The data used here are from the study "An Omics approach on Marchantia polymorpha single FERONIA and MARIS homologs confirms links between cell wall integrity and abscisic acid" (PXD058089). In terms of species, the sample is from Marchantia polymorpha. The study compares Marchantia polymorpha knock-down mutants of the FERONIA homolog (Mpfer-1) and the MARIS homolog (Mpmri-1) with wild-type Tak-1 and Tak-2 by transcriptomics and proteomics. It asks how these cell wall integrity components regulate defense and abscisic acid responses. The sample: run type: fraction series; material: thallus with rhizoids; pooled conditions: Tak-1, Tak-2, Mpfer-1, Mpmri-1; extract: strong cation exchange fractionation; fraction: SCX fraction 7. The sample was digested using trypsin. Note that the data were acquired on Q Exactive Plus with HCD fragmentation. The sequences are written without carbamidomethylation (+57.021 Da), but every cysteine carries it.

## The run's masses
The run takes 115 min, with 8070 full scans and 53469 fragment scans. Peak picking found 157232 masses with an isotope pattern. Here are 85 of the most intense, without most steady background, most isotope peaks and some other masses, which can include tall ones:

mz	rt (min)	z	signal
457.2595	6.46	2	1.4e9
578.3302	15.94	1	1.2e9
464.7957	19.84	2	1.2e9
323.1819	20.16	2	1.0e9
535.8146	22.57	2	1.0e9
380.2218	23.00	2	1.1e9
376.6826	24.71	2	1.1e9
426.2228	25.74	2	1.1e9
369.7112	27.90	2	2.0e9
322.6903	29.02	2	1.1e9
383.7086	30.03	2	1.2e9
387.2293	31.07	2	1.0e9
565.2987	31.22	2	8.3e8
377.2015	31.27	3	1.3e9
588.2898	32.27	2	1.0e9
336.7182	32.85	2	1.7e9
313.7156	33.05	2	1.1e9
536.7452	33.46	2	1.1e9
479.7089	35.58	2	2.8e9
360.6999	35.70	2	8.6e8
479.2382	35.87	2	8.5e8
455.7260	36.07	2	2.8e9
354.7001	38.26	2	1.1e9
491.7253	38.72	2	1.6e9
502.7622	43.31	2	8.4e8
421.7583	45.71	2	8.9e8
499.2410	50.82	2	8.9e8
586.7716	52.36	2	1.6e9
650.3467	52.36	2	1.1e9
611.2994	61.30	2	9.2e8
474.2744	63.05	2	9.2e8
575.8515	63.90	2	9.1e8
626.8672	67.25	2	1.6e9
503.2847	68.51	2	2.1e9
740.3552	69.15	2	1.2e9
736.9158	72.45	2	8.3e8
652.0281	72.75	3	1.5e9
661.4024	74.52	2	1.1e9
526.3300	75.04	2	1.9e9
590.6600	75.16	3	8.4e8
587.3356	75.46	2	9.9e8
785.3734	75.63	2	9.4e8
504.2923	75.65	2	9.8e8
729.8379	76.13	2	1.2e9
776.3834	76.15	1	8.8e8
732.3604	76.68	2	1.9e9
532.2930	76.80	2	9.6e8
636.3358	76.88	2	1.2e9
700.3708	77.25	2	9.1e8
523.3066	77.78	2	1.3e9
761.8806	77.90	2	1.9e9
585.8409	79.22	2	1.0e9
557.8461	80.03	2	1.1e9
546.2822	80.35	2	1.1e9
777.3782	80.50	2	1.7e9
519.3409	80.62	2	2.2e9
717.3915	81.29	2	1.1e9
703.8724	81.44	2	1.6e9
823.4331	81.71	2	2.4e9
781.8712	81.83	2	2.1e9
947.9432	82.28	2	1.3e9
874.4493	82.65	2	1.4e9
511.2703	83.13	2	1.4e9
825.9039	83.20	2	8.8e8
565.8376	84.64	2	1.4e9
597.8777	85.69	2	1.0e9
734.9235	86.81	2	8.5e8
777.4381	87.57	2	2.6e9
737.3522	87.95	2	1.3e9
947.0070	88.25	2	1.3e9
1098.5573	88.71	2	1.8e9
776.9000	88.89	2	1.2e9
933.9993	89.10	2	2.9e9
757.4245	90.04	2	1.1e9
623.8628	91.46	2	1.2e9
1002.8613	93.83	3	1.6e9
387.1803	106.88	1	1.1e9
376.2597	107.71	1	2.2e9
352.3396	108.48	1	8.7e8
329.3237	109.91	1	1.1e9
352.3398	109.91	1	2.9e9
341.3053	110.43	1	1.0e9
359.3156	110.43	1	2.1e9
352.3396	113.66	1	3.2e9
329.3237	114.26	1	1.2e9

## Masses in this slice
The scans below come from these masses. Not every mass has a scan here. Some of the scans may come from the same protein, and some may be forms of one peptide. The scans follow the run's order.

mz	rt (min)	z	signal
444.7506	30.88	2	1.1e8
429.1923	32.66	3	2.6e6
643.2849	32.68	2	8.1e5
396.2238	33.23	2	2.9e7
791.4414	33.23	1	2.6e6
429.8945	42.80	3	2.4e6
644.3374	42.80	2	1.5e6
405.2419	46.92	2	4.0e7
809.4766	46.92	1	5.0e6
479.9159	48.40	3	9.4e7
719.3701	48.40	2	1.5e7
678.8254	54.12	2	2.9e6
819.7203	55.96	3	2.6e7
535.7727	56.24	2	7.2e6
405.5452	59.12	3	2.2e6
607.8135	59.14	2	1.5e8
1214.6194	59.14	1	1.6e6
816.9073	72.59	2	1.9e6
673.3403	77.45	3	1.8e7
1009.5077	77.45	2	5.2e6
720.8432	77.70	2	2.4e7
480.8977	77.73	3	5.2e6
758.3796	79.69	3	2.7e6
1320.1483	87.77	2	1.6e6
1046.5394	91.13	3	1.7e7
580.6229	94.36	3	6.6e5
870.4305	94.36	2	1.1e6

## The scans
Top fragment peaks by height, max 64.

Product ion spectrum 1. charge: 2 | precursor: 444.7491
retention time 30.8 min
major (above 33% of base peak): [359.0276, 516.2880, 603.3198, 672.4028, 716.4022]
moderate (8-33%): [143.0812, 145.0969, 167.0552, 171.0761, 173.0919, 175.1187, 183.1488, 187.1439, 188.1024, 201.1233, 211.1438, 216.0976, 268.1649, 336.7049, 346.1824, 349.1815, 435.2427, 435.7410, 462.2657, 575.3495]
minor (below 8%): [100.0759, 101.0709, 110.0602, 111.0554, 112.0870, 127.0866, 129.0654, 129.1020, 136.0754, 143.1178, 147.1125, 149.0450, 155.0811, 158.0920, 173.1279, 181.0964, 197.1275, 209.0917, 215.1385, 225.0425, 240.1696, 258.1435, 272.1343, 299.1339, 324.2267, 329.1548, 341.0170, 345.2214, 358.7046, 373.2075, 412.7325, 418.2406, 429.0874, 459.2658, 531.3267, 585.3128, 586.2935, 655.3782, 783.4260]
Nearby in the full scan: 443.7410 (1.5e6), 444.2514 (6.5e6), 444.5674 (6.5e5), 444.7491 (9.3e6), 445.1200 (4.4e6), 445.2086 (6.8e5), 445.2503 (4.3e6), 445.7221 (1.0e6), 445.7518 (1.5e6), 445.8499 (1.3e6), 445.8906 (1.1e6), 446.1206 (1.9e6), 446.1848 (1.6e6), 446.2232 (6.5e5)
Annotated peaks: y1 +R (175.12); y3 +GN (346.18); y4 +L (459.27); y5 +G (516.29); y6 +S (603.32); y7 +I (716.40); y7++ (358.70); b2 +AT (173.09); b4 +IS (373.21); y1-NH3 (158.09); y2-NH3 (272.13); y3-NH3 (329.15); y6-H2O (585.31); y6-NH3 (586.29); b2-H2O (155.08); b3-H2O (268.16); a2 (145.10); p-H2O++ (435.74); int(IS-CO) (173.13); int(TI-CO) (187.14); int(TI-H2O) (197.13); int(IS) (201.12); int(TI) (215.14); int(ISG) (258.14); Imm-R-NH3 (112.09)
Plausible peptides:
1. ATISGLGNR (0.99)

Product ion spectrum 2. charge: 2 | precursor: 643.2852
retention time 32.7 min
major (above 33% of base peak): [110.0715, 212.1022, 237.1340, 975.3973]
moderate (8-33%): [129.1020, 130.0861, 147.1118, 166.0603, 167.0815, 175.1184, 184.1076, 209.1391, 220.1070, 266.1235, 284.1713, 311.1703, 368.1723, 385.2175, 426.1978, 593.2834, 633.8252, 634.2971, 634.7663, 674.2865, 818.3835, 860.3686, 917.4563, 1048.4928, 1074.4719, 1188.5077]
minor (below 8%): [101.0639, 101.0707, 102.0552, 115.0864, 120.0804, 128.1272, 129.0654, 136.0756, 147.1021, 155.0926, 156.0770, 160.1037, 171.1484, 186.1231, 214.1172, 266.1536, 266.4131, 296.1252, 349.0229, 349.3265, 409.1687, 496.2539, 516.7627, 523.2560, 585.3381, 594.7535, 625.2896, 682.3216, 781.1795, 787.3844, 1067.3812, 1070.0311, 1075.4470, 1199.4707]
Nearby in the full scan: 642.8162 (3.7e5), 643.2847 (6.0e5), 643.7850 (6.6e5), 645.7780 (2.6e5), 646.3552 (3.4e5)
Annotated peaks: y1 +K (147.11); y2 +H (284.17); y3 +T (385.22); y5 +CE (674.29); y6 +W (860.37); y7 +D (975.40); y8 +V (1074.47); y9 +N (1188.51); y9++ (594.75); b2 +PN (212.10); b3 +V (311.17); b4 +D (426.20); y1-H2O (129.10); y1-NH3 (130.09); y4-H2O (496.25); b4-NH3 (409.17); a2 (184.11); p-NH3++ (634.77); int(NV-CO) (186.12); int(NV) (214.12); Imm-E (102.06); Imm-H (110.07)
Plausible peptides:
1. PNVDWCETHK (0.99)

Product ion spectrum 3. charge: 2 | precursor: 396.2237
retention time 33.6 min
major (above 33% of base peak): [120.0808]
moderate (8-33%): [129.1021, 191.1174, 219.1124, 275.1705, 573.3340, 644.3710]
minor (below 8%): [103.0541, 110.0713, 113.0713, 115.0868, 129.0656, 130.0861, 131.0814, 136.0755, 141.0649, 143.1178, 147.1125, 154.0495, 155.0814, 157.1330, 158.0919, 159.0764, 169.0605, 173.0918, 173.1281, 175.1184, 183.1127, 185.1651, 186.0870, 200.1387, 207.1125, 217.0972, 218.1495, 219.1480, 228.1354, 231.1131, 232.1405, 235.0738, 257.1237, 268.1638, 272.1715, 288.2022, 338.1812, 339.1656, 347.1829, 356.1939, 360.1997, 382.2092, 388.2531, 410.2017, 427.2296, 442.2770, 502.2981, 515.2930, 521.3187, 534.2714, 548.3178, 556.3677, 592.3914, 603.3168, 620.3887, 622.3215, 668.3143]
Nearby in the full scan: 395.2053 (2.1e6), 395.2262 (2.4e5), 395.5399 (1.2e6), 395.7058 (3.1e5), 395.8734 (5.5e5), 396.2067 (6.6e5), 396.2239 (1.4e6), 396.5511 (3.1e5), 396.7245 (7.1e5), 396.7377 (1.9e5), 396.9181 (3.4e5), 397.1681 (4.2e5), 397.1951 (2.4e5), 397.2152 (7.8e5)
Annotated peaks: y1 +K (147.11); y2 +A (218.15); y3 +G (275.17); y4 +L (388.25); y5 +N (502.30); y6 +A (573.33); y7 +A (644.37); b2 +FA (219.11); y1-H2O (129.10); y1-NH3 (130.09); y2-H2O (200.14); a2 (191.12); int(GA) (129.07); int(AN-CO) (158.09); int(AN) (186.09); int(NL) (228.14); int(AAN) (257.12); int(ANLG) (356.19); Imm-F (120.08)
Plausible peptides:
1. FAANLGAK (0.99)

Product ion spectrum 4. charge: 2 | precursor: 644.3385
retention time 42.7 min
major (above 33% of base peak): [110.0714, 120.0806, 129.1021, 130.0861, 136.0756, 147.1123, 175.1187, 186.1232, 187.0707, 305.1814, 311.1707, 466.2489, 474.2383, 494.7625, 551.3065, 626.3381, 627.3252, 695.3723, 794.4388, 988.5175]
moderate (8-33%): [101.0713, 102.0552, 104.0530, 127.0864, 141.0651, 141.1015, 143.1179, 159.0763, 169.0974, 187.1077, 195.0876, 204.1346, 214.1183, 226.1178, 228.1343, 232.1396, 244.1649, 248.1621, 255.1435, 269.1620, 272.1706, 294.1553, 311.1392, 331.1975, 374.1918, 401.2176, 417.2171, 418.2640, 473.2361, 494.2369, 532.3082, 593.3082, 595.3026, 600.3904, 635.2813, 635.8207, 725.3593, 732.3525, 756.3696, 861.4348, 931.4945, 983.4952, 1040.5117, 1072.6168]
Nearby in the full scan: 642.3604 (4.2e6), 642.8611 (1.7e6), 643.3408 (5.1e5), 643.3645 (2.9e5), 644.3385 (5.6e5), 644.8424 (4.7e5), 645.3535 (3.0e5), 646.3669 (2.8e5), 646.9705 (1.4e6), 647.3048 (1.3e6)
Annotated peaks: y1 +K (147.11); y2 +T (248.16); y3 +G (305.18); y4 +I (418.26); y5 +N (532.31); y6 +Y (695.37); y7 +V (794.44); y8 +H (931.49); y8++ (466.25); y9 +G (988.52); y9++ (494.76); y10++ +I (551.31); b2 +GE (187.07); b5 +IGH (494.24); b6 +V (593.31); b7 +Y (756.37); b9 +NI (983.50); b10 +G (1040.51); y1-H2O (129.10); y1-NH3 (130.09); a2 (159.08); p-NH3++ (635.82); int(GH) (195.09); int(NI) (228.13); int(GHV) (294.16); Imm-E (102.06); Imm-H (110.07); Imm-Y (136.08)
Plausible peptides:
1. GEIGHVYNIGTK (0.99)

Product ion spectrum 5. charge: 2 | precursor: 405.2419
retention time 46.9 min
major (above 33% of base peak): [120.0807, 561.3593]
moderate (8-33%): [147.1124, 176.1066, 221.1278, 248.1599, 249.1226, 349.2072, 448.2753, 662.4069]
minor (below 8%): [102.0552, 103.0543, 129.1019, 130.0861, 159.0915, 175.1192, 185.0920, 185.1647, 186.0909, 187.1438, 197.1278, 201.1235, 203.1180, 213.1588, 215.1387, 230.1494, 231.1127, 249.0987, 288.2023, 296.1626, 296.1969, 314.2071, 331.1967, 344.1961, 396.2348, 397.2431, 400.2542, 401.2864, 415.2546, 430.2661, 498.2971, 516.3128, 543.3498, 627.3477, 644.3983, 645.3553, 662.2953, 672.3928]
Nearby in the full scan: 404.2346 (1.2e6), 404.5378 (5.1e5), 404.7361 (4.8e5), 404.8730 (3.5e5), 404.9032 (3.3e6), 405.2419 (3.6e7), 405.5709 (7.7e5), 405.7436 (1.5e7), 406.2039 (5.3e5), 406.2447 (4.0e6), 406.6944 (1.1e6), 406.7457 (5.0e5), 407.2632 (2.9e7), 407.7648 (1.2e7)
Annotated peaks: y1 +K (147.11); y2 +T (248.16); y3 +T (349.21); y4 +V (448.28); y5 +L (561.36); y6 +T (662.41); b2 +FT (249.12); y1-H2O (129.10); y1-NH3 (130.09); y2-H2O (230.15); y3-H2O (331.20); y4-H2O (430.27); y5-H2O (543.35); y6-H2O (644.40); b2-H2O (231.11); b3-H2O (344.20); b6-H2O (645.36); a2 (221.13); p-H2O++ (396.23); int(LV-CO) (185.16); int(TL-CO) (187.14); int(TL-H2O) (197.13); int(VT) (201.12); int(LV) (213.16); int(TL) (215.14); int(TLV-H2O) (296.20); int(TLV) (314.21); int(TLVT) (415.25); Imm-F (120.08)
Plausible peptides:
1. FTLVTTK (0.99)

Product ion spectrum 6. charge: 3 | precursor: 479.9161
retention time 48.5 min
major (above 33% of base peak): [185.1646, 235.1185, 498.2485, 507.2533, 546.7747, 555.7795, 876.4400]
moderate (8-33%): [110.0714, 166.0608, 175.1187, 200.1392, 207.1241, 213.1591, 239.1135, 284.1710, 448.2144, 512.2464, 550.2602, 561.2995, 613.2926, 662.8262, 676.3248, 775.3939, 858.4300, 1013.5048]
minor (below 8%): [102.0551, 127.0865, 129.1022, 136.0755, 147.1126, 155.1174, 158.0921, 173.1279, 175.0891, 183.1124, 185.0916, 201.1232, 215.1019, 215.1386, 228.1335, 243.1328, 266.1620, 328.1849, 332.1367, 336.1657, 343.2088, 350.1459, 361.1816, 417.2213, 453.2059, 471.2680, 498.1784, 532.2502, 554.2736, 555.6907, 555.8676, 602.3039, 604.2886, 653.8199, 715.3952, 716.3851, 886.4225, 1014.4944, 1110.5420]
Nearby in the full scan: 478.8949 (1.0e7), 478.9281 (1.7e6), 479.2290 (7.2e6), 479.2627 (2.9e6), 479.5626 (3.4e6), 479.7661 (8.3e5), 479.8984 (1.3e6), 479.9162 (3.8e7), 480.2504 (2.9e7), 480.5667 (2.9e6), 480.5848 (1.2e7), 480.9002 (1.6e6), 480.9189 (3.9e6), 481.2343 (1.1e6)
Annotated peaks: y1 +R (175.12); y3 +GE (361.18); y4 +S (448.21); y5 +I (561.30); y6 +D (676.32); y7 +V (775.39); y8 +T (876.44); y9 +H (1013.50); y9++ (507.25); y10 +P (1110.54); y10++ (555.78); y11++ +D (613.29); y12++ +V (662.83); b2 +IV (213.16); b3 +D (328.18); y1-NH3 (158.09); y8-H2O (858.43); y9-H2O++ (498.25); y10-H2O++ (546.77); y11-H2O++ (604.29); y12-H2O++ (653.82); a2 (185.16); int(TV-CO) (173.13); int(TV-H2O) (183.11); int(TV) (201.12); int(PH-CO) (207.12); int(VD) (215.10); int(PH) (235.12); int(HT) (239.11); int(PHT) (336.17); int(DPH) (350.15); int(HTVD) (453.21); int(PHTVD) (550.26); Imm-E (102.06); Imm-H (110.07)
Plausible peptides:
1. IVDPHTVDISGER (0.99)

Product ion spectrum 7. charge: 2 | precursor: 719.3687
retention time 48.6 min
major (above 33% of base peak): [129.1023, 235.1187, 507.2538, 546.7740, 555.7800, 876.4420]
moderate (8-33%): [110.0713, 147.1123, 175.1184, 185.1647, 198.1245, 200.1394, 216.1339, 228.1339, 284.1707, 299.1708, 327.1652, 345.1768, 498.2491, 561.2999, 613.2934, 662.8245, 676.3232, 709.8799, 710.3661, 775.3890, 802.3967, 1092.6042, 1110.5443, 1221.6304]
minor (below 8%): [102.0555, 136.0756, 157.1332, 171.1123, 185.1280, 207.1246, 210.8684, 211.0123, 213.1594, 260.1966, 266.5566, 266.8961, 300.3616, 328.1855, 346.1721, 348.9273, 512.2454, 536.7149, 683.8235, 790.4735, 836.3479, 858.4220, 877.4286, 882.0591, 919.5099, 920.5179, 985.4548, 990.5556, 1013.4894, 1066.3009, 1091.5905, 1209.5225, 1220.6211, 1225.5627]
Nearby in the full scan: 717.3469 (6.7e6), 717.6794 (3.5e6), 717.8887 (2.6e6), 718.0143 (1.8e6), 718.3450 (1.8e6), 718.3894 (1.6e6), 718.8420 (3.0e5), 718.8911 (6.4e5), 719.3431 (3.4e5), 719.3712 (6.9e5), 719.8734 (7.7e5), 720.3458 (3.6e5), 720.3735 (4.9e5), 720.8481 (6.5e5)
Same neutral mass as scan 6, at another charge and at about the same time. Shared peaks include scan 6's y7, y8, y9, y9++, y10, y10++, y11++ and y12++.
Annotated peaks: y1 +R (175.12); y5 (561.30); y6 +D (676.32); y7 +V (775.39); y8 +T (876.44); y9 +H (1013.49); y9++ (507.25); y10 +P (1110.54); y10++ (555.78); y11 +D (1225.56); y11++ (613.29); y12++ +V (662.82); b2 +IV (213.16); b3 +D (328.19); b8 (877.43); y8-H2O (858.42); y9-H2O++ (498.25); y10-H2O++ (546.77); a2 (185.16); p-H2O++ (710.37); int(PH-CO) (207.12); int(PH) (235.12); Imm-E (102.06); Imm-H (110.07)
Plausible peptides:
1. IVDPHTVDISGER (0.99)

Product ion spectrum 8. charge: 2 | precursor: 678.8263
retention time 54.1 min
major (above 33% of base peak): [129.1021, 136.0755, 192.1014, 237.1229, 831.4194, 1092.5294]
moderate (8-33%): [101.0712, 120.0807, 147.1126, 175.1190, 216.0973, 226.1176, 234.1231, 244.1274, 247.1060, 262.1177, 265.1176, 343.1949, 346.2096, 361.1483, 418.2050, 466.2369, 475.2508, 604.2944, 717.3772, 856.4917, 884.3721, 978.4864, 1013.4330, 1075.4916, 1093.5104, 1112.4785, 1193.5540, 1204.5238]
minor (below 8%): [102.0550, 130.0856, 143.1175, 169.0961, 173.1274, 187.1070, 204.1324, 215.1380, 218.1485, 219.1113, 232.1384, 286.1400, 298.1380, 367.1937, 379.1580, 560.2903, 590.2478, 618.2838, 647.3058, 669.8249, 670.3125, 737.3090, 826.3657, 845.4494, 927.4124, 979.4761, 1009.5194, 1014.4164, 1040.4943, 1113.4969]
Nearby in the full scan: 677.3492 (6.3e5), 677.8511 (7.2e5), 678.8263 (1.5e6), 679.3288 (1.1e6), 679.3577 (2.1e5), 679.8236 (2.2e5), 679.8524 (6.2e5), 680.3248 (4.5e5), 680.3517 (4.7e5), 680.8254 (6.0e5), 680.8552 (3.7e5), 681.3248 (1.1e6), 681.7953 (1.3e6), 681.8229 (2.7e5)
Annotated peaks: y1 +K (147.11); y2 +A (218.15); y3 +Q (346.21); y4 +E (475.25); y5 +E (604.29); y6 +L (717.38); y7 +N (831.42); y8 +F (978.49); y9 +N (1092.53); b2 +YT (265.12); b3 +N (379.16); y1-H2O (129.10); y1-NH3 (130.09); b2-H2O (247.11); b3-H2O (361.15); a2 (237.12); p-H2O++ (669.82); p-NH3++ (670.31); int(TN) (216.10); int(NF-CO) (234.12); int(NF) (262.12); Imm-Q (101.07); Imm-E (102.06); Imm-F (120.08); Imm-Y (136.08)
Plausible peptides:
1. YTNFNLEEQAK (0.99)

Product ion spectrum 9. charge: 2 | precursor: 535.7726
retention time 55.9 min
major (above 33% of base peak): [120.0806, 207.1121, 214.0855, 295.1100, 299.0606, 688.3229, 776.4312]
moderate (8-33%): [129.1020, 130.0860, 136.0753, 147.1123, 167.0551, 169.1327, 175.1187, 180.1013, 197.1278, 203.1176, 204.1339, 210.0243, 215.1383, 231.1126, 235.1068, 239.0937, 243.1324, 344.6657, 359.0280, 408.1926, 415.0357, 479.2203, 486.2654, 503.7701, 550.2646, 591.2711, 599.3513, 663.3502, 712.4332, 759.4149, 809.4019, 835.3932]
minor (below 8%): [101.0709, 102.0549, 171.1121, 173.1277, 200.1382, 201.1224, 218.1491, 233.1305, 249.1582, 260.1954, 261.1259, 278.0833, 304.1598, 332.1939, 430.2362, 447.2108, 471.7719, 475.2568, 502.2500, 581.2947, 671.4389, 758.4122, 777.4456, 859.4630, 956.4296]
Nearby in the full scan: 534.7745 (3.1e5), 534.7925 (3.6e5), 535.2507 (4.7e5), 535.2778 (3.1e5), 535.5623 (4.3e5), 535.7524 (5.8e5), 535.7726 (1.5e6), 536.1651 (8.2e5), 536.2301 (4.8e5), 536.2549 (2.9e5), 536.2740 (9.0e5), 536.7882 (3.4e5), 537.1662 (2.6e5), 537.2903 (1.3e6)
Annotated peaks: y1 +K (147.11); y2 +G (204.13); y3 +Q (332.19); y5 +AM[Oxidation] (550.26); y6 +L (663.35); y7 +L (776.43); b2 +FM[Oxidation] (295.11); b3 +L (408.19); y1-H2O (129.10); y1-NH3 (130.09); y5-CH4SO (486.27); y6-CH4SO (599.35); y7-CH4SO (712.43); y8-CH4SO (859.46); b2-CH4SO (231.11); p-CH4SO++ (503.77); Imm-Q (101.07); Imm-F (120.08)
Plausible peptides:
1. FM[Oxidation]LLAM[Oxidation]QGK (0.99)

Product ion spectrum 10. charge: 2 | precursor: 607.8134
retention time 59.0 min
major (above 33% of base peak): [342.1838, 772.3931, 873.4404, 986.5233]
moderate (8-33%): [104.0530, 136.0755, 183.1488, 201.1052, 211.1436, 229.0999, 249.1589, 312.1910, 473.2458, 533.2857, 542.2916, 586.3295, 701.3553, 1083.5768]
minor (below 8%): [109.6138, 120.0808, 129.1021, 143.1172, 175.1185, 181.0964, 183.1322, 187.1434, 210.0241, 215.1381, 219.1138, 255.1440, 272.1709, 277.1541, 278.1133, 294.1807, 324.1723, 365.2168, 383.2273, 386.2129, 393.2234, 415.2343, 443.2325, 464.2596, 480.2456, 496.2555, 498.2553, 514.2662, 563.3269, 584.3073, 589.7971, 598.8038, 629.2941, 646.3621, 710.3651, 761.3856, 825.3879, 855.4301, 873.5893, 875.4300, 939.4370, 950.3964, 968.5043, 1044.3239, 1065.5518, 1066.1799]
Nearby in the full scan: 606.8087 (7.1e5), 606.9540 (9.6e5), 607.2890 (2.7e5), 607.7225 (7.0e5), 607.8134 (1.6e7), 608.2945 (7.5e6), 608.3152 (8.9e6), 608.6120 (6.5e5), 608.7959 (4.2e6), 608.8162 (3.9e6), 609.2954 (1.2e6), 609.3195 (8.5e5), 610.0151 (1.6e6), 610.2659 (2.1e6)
Annotated peaks: y1 +R (175.12); y2 +P (272.17); y3 +N (386.21); y4 +S (473.25); y5 +L (586.33); y6 +D (701.36); y7 +A (772.39); y8 +T (873.44); y9 +I (986.52); y10 +P (1083.58); y10++ (542.29); b2 +MP (229.10); b3 +I (342.18); b4 +T (443.23); b5 +A (514.27); b6 +D (629.29); y2-NH3 (255.14); y8-H2O (855.43); y9-H2O (968.50); y10-H2O++ (533.29); b3-H2O (324.17); b5-H2O (496.26); a2 (201.11); a4 (415.23); p-H2O++ (598.80); int(PI-CO) (183.15); int(IT-CO) (187.14); int(PI) (211.14); int(IT) (215.14); int(PIT-H2O) (294.18); int(PIT) (312.19); int(PITA) (383.23); int(PITAD) (498.26); Imm-M (104.05)
Plausible peptides:
1. MPITADLSNPR (0.99)
Likely interfering peptide: LYNDM[Oxidation]VAAFR [z=2] - b2 (277.15); y3 (393.22); y4 (464.26); y5 (563.33); y6 (710.37); y7 (825.39); y8 (939.44)

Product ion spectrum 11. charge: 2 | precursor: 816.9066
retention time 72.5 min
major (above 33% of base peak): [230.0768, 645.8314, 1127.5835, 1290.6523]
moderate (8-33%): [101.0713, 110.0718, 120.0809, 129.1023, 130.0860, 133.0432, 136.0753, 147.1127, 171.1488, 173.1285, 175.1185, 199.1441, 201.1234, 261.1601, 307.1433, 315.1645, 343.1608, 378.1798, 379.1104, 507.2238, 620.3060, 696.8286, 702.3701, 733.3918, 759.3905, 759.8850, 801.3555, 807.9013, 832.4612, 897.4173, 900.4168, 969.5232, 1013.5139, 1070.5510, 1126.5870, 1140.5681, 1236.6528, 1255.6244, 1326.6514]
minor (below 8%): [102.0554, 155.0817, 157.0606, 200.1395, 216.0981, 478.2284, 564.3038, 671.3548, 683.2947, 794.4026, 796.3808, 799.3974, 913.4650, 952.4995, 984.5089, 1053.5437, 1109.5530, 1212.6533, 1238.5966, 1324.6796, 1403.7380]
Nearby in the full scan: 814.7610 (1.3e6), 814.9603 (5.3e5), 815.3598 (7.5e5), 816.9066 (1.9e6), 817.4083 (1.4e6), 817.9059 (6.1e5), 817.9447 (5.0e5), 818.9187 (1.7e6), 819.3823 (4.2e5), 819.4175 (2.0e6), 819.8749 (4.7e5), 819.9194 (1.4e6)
Annotated peaks: y1 +K (147.11); y2 +C (307.14); y3 +A (378.18); y4 +E (507.22); y5 +L (620.31); y6 +L (733.39); y7 +V (832.46); y8 +H (969.52); y9 +T (1070.55); y10 +G (1127.58); y10++ (564.30); y11 +Y (1290.65); y11++ (645.83); y12 +I (1403.74); y12++ (702.37); y13++ +N (759.39); b2 +N[Deamidated]N (230.08); b3 +I (343.16); b7 (801.36); b8 +V (900.42); b9 +L (1013.51); b10 +L (1126.59); b11 +E (1255.62); b12 +A (1326.65); y1-H2O (129.10); y1-NH3 (130.09); y8-NH3 (952.50); y9-NH3 (1053.54); b10-NH3 (1109.55); b11-NH3 (1238.60); a3 (315.16); p-H2O++ (807.90); Imm-E (102.06); Imm-H (110.07); Imm-C(cam) (133.04); Imm-Y (136.08)
Plausible peptides:
1. N[Deamidated]NIYGTHVLLEACK (0.55)
2. NN[Deamidated]IYGTHVLLEACK (0.45)

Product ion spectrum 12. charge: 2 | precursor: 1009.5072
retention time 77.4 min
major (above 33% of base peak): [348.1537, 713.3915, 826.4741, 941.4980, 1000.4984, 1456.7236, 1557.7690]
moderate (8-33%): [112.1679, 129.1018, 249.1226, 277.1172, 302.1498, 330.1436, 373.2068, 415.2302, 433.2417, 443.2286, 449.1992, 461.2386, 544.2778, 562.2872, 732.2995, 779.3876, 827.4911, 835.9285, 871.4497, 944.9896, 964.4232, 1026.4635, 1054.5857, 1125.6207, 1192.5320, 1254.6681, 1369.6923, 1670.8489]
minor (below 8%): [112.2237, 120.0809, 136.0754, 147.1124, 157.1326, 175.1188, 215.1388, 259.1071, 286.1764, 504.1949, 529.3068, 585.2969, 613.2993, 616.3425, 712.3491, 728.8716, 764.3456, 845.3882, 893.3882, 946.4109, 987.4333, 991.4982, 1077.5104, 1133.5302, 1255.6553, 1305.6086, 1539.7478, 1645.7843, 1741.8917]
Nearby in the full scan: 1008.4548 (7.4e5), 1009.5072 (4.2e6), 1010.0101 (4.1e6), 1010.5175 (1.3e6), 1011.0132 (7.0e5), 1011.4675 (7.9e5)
Annotated peaks: y1 +K (147.11); y3 +PE (373.21); y4 +R (529.31); y5 +S (616.34); y6 +P (713.39); y7 +L (826.47); y8 +D (941.50); y9 +L (1054.59); y10 +A (1125.62); y11 +E (1254.67); y12 +D (1369.69); y13 +S (1456.72); y13++ (728.87); y14 +T (1557.77); y14++ (779.39); y15 +I (1670.85); y15++ (835.93); y16 +A (1741.89); y16++ (871.45); y17++ +F (944.99); b2 +EF (277.12); b3 +A (348.15); b4 +I (461.24); b5 +T (562.29); b7 +SD (764.35); b8 +E (893.39); b9 +A (964.42); b10 +L (1077.51); b11 +D (1192.53); b12 +L (1305.61); y1-H2O (129.10); y14-H2O (1539.75); b2-H2O (259.11); b3-H2O (330.14); b4-H2O (443.23); b5-H2O (544.28); b9-H2O (946.41); a2 (249.12); a4 (433.24); p-H2O++ (1000.50); int(IT) (215.14); int(AIT) (286.18); Imm-F (120.08)
Plausible peptides:
1. EFAITSDEALDLPSRPEK (0.99)

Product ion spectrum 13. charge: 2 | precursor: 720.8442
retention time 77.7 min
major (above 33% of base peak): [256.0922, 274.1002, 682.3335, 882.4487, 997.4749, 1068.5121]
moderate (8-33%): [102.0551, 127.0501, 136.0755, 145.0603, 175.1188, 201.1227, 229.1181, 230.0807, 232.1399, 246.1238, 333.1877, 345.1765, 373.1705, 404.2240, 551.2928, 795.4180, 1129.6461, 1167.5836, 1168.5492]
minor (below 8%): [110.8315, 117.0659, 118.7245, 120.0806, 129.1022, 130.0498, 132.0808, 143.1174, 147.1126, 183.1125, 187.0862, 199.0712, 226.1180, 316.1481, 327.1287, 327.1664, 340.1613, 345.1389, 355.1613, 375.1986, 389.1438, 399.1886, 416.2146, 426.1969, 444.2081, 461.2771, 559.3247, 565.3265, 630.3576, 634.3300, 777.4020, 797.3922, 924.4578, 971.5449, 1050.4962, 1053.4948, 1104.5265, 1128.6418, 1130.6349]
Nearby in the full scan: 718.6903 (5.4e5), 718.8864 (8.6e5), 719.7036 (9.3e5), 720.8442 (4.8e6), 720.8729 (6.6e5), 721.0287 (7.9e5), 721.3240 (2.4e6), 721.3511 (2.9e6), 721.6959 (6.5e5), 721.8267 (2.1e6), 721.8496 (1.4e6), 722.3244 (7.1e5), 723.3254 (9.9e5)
Annotated peaks: y1 +R (175.12); y2 +G (232.14); y3 +T (333.19); y4 +A (404.22); y5 +F (551.29); y6 +M (682.33); y7 +I (795.42); y8 +S (882.45); y9 +D (997.47); y10 +A (1068.51); y11 +V (1167.58); b2 +GS (145.06); b3 +E (274.10); b4 +V (373.17); b5 +A (444.21); y7-H2O (777.40); y10-H2O (1050.50); b2-H2O (127.05); b3-H2O (256.09); b4-H2O (355.16); b5-H2O (426.20); a2 (117.07); a4 (345.18); a5 (416.21); int(SI-H2O) (183.11); int(SI) (201.12); int(EV) (229.12); int(SEV) (316.15); Imm-E (102.06); Imm-F (120.08)
Plausible peptides:
1. GSEVADSIMFATGR (0.99)

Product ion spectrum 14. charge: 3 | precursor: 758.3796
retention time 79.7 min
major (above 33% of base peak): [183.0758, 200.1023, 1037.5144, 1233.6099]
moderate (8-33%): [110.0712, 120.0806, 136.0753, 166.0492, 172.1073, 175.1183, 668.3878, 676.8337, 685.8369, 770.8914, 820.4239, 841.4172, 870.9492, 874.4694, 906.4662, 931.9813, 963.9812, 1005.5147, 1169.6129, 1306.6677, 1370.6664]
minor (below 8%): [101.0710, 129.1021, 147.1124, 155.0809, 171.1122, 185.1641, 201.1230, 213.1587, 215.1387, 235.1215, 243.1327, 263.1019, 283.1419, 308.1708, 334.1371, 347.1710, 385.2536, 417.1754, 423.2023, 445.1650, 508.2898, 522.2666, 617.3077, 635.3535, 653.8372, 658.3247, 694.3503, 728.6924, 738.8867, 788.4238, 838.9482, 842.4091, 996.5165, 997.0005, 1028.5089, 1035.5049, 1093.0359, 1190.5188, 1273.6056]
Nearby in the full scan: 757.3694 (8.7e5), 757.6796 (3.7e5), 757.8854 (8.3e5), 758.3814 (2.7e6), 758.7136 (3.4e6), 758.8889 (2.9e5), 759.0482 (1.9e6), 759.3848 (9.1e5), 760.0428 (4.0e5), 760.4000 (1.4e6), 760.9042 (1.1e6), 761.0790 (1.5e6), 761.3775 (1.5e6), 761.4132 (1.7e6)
Annotated peaks: y1 +R (175.12); y3 +TM[Oxidation] (423.20); y4 +V (522.27); y5 +L (635.35); y9 (1035.50); y11 +PT (1233.61); y11++ (617.31); y12 +H (1370.67); y12++ (685.84); y14++ +GI (770.89); y15++ +V (820.42); y16++ +T (870.95); y17++ +A (906.47); y18++ +D (963.98); y19++ +F (1037.51); b2 +AQ (200.10); b3 +F (347.17); y11-CH4SO (1169.61); y12-CH4SO (1306.67); y12-CH4SO++ (653.84); y12-H2O++ (676.83); y14-CH4SO++ (738.89); y15-CH4SO++ (788.42); y16-CH4SO++ (838.95); y17-CH4SO++ (874.47); y18-CH4SO++ (931.98); y19-CH4SO++ (1005.51); y19-H2O++ (1028.51); y20-NH3++ (1093.04); b2-NH3 (183.08); b4-NH3 (445.17); a2 (172.11); int(GI) (171.11); int(LV-CO) (185.16); int(TV) (201.12); int(LV) (213.16); int(EL-CO) (215.14); int(EL) (243.13); int(FD) (263.10); int(GIH) (308.17); int(FDA) (334.14); Imm-Q (101.07); Imm-H (110.07); Imm-F (120.08)
Plausible peptides:
1. AQFDATVGIHPTAAEELVTM[Oxidation]R (0.99)

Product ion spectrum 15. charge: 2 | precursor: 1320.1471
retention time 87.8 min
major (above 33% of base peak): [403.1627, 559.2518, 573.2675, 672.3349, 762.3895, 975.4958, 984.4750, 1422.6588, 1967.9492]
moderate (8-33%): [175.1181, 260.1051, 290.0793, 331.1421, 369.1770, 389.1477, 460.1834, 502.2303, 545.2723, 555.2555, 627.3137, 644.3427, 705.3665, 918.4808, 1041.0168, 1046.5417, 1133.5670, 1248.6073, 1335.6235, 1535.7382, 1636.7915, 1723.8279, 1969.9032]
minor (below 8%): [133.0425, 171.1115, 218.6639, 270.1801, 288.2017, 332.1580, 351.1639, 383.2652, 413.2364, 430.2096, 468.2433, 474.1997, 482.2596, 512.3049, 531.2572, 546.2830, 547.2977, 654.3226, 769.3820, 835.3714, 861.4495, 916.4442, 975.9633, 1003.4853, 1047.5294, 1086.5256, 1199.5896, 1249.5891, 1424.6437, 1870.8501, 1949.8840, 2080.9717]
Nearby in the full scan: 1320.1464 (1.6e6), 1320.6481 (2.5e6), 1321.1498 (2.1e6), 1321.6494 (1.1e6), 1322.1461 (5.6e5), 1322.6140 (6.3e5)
Annotated peaks: y1 +R (175.12); y2 +L (288.20); y4 +CV (547.30); y6 +GT (705.37); y7 +G (762.39); y8 +V (861.45); y9 +G (918.48); y10 +G (975.50); y11 +A (1046.54); y12 +S (1133.57); y13 +D (1248.61); y14 +S (1335.62); y15 +S (1422.66); y16 +I (1535.74); y17 +T (1636.79); y18 +S (1723.83); y20 +PF (1967.95); y20++ (984.48); y21++ +L (1041.02); b2 +VA (171.11); b3 +V (270.18); b4 +C (430.21); b5 +E (559.25); b6 +L (672.33); b7 +P (769.38); b9 +FS (1003.49); y20-NH3++ (975.96); b6-H2O (654.32); b10-H2O (1086.53); a5 (531.26); a6 (644.34); int(VC) (260.11); int(CE) (290.08); int(AVC) (331.14); int(PFS) (332.16); int(VCE) (389.15); int(CEL) (403.16); int(AVCE) (460.18); int(VCEL) (502.23); Imm-C(cam) (133.04)
Plausible peptides:
1. VAVCELPFSTISSDSAGGVGGTCVLR (0.99)

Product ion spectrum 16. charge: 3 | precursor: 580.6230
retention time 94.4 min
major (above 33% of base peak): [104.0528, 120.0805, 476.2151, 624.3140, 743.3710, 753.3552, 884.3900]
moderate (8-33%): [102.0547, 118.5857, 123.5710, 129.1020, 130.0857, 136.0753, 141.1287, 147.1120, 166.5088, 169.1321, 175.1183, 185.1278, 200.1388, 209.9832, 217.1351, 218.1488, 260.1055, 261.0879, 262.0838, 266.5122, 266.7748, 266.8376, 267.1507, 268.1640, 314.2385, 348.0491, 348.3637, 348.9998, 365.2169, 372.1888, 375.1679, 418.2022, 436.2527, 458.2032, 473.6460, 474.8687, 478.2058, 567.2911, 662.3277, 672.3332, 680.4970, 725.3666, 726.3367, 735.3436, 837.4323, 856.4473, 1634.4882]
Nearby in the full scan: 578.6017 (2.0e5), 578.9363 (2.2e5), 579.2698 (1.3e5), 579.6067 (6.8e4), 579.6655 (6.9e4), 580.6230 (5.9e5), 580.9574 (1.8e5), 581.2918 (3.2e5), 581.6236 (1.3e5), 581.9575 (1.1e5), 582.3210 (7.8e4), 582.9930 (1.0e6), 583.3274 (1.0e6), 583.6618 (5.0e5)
Annotated peaks: y1 +K (147.11); y2 +A (218.15); y3 +F (365.22); y4 +A (436.25); y5 +M (567.29); y6 +G (624.31); y7 +E (753.36); y8 +M (884.39); b2 +M[Oxidation]N (262.08); b3 +L (375.17); b4 +T (476.22); b6 +PV (672.33); b7 +A (743.37); b8 +L (856.45); y1-H2O (129.10); y1-NH3 (130.09); y2-H2O (200.14); y7-H2O (735.34); b4-H2O (458.20); b7-H2O (725.37); int(AL) (185.13); int(GMA) (260.11); int(ME) (261.09); int(PVA) (268.16); Imm-E (102.05); Imm-M (104.05); Imm-F (120.08)
Plausible peptides:
1. M[Oxidation]NLTPVALMEGMAFAK (0.99)

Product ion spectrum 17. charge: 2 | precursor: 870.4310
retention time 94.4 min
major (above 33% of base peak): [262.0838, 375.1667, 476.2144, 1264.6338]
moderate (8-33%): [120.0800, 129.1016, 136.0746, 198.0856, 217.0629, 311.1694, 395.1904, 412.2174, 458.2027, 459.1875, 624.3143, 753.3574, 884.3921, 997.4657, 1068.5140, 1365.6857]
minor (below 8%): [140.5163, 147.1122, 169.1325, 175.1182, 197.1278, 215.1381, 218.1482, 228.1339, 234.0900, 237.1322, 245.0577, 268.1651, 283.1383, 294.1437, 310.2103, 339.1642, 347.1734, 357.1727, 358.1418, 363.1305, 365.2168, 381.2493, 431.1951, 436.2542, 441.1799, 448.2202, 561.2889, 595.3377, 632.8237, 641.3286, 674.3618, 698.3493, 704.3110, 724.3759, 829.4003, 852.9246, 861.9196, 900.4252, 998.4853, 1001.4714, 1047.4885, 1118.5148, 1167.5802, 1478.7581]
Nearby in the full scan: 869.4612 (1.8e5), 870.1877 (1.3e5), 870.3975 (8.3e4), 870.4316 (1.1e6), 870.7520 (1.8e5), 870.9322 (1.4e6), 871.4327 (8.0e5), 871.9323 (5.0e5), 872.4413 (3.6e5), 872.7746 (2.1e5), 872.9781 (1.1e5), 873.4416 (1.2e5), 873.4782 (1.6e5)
Same neutral mass as scan 16, at another charge and at about the same time. Recurring here: that scan's b4, y1, y2, y3, y4, y6, y7 and y8.
Annotated peaks: y1 +K (147.11); y2 +A (218.15); y3 +F (365.22); y4 +A (436.25); y6 +GM (624.31); y7 +E (753.36); y8 +M (884.39); y9 +L (997.47); y10 +A (1068.51); y11 +V (1167.58); y12 +P (1264.63); y12++ (632.82); y13 +T (1365.69); y14 +L (1478.76); b2 +M[Oxidation]N (262.08); b3 +L (375.17); b4 +T (476.21); y1-H2O (129.10); b2-CH4SO (198.09); b2-NH3 (245.06); b3-CH4SO (311.17); b3-NH3 (358.14); b4-CH4SO (412.22); b4-H2O (458.20); b4-NH3 (459.19); a2 (234.09); a3 (347.17); a4 (448.22); p-NH3++ (861.92); int(PV-CO) (169.13); int(PV) (197.13); int(LT) (215.14); int(NL) (228.13); int(PVA) (268.17); int(PVAL) (381.25); int(LMEG) (431.20); int(PVALME) (641.33); Imm-F (120.08)
Plausible peptides:
1. M[Oxidation]NLTPVALMEGMAFAK (0.99)

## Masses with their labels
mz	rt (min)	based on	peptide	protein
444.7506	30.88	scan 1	ATISGLGNR	Glutathione reductase (A0AAF6ASD3)
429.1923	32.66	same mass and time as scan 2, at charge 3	PNVDWCETHK	a variant or close relative of UDP-glucose 4,6-dehydratase (A0A176W4M3)
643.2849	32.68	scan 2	PNVDWCETHK	a variant or close relative of UDP-glucose 4,6-dehydratase (A0A176W4M3)
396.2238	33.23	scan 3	FAANLGAK	Glutathione reductase (A0AAF6ASD3)
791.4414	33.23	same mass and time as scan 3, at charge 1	FAANLGAK	Glutathione reductase (A0AAF6ASD3)
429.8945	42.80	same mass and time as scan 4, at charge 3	GEIGHVYNIGTK	UDP-glucose 4,6-dehydratase (A0A176W4M3)
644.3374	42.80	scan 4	GEIGHVYNIGTK	UDP-glucose 4,6-dehydratase (A0A176W4M3)
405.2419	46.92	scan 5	FTLVTTK	Glutathione reductase (A0AAF6ASD3)
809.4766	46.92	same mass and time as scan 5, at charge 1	FTLVTTK	Glutathione reductase (A0AAF6ASD3)
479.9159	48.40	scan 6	IVDPHTVDISGER	Glutathione reductase (A0AAF6ASD3)
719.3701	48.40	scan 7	IVDPHTVDISGER	Glutathione reductase (A0AAF6ASD3)
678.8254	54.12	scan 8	YTNFNLEEQAK	a variant or close relative of UDP-glucose 4,6-dehydratase (A0A176W4M3)
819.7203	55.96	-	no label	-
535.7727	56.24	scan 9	FM[Oxidation]LLAM[Oxidation]QGK	UDP-glucose 4,6-dehydratase (A0A176W4M3)
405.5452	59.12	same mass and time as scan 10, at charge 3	MPITADLSNPR	a variant or close relative of UDP-glucose 4,6-dehydratase (A0A176W4M3)
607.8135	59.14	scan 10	MPITADLSNPR	a variant or close relative of UDP-glucose 4,6-dehydratase (A0A176W4M3)
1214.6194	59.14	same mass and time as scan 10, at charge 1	MPITADLSNPR	a variant or close relative of UDP-glucose 4,6-dehydratase (A0A176W4M3)
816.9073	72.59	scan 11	N[Deamidated]NIYGTHVLLEACK (site uncertain)	UDP-glucose 4,6-dehydratase (A0A176W4M3)
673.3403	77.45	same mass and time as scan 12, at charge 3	EFAITSDEALDLPSRPEK	Glutathione reductase (A0AAF6ASD3)
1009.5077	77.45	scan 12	EFAITSDEALDLPSRPEK	Glutathione reductase (A0AAF6ASD3)
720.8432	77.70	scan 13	GSEVADSIMFATGR	Glutathione reductase (A0AAF6ASD3)
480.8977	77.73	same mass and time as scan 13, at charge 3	GSEVADSIMFATGR	Glutathione reductase (A0AAF6ASD3)
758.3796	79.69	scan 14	AQFDATVGIHPTAAEELVTM[Oxidation]R	Glutathione reductase (A0AAF6ASD3)
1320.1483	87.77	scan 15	VAVCELPFSTISSDSAGGVGGTCVLR	Glutathione reductase (A0AAF6ASD3)
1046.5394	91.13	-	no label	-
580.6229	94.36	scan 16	M[Oxidation]NLTPVALMEGMAFAK	Glutathione reductase (A0AAF6ASD3)
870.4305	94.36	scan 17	M[Oxidation]NLTPVALMEGMAFAK	Glutathione reductase (A0AAF6ASD3)

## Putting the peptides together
- Scans 1, 3, 5, 6, 7, 12, 13, 14, 15, 16 and 17: 9 peptides of Glutathione reductase (Mp_1g20690, A0AAF6ASD3). These scans cover residues 104-137, 209-221, 244-261, 334-354, 399-414, 468-476 and 518-538 of its 560 residues.
- Scans 2, 4, 8, 9, 10 and 11: 6 peptides of UDP-glucose 4,6-dehydratase (AXG93_4666s1170, A0A176W4M3) or of its close relatives.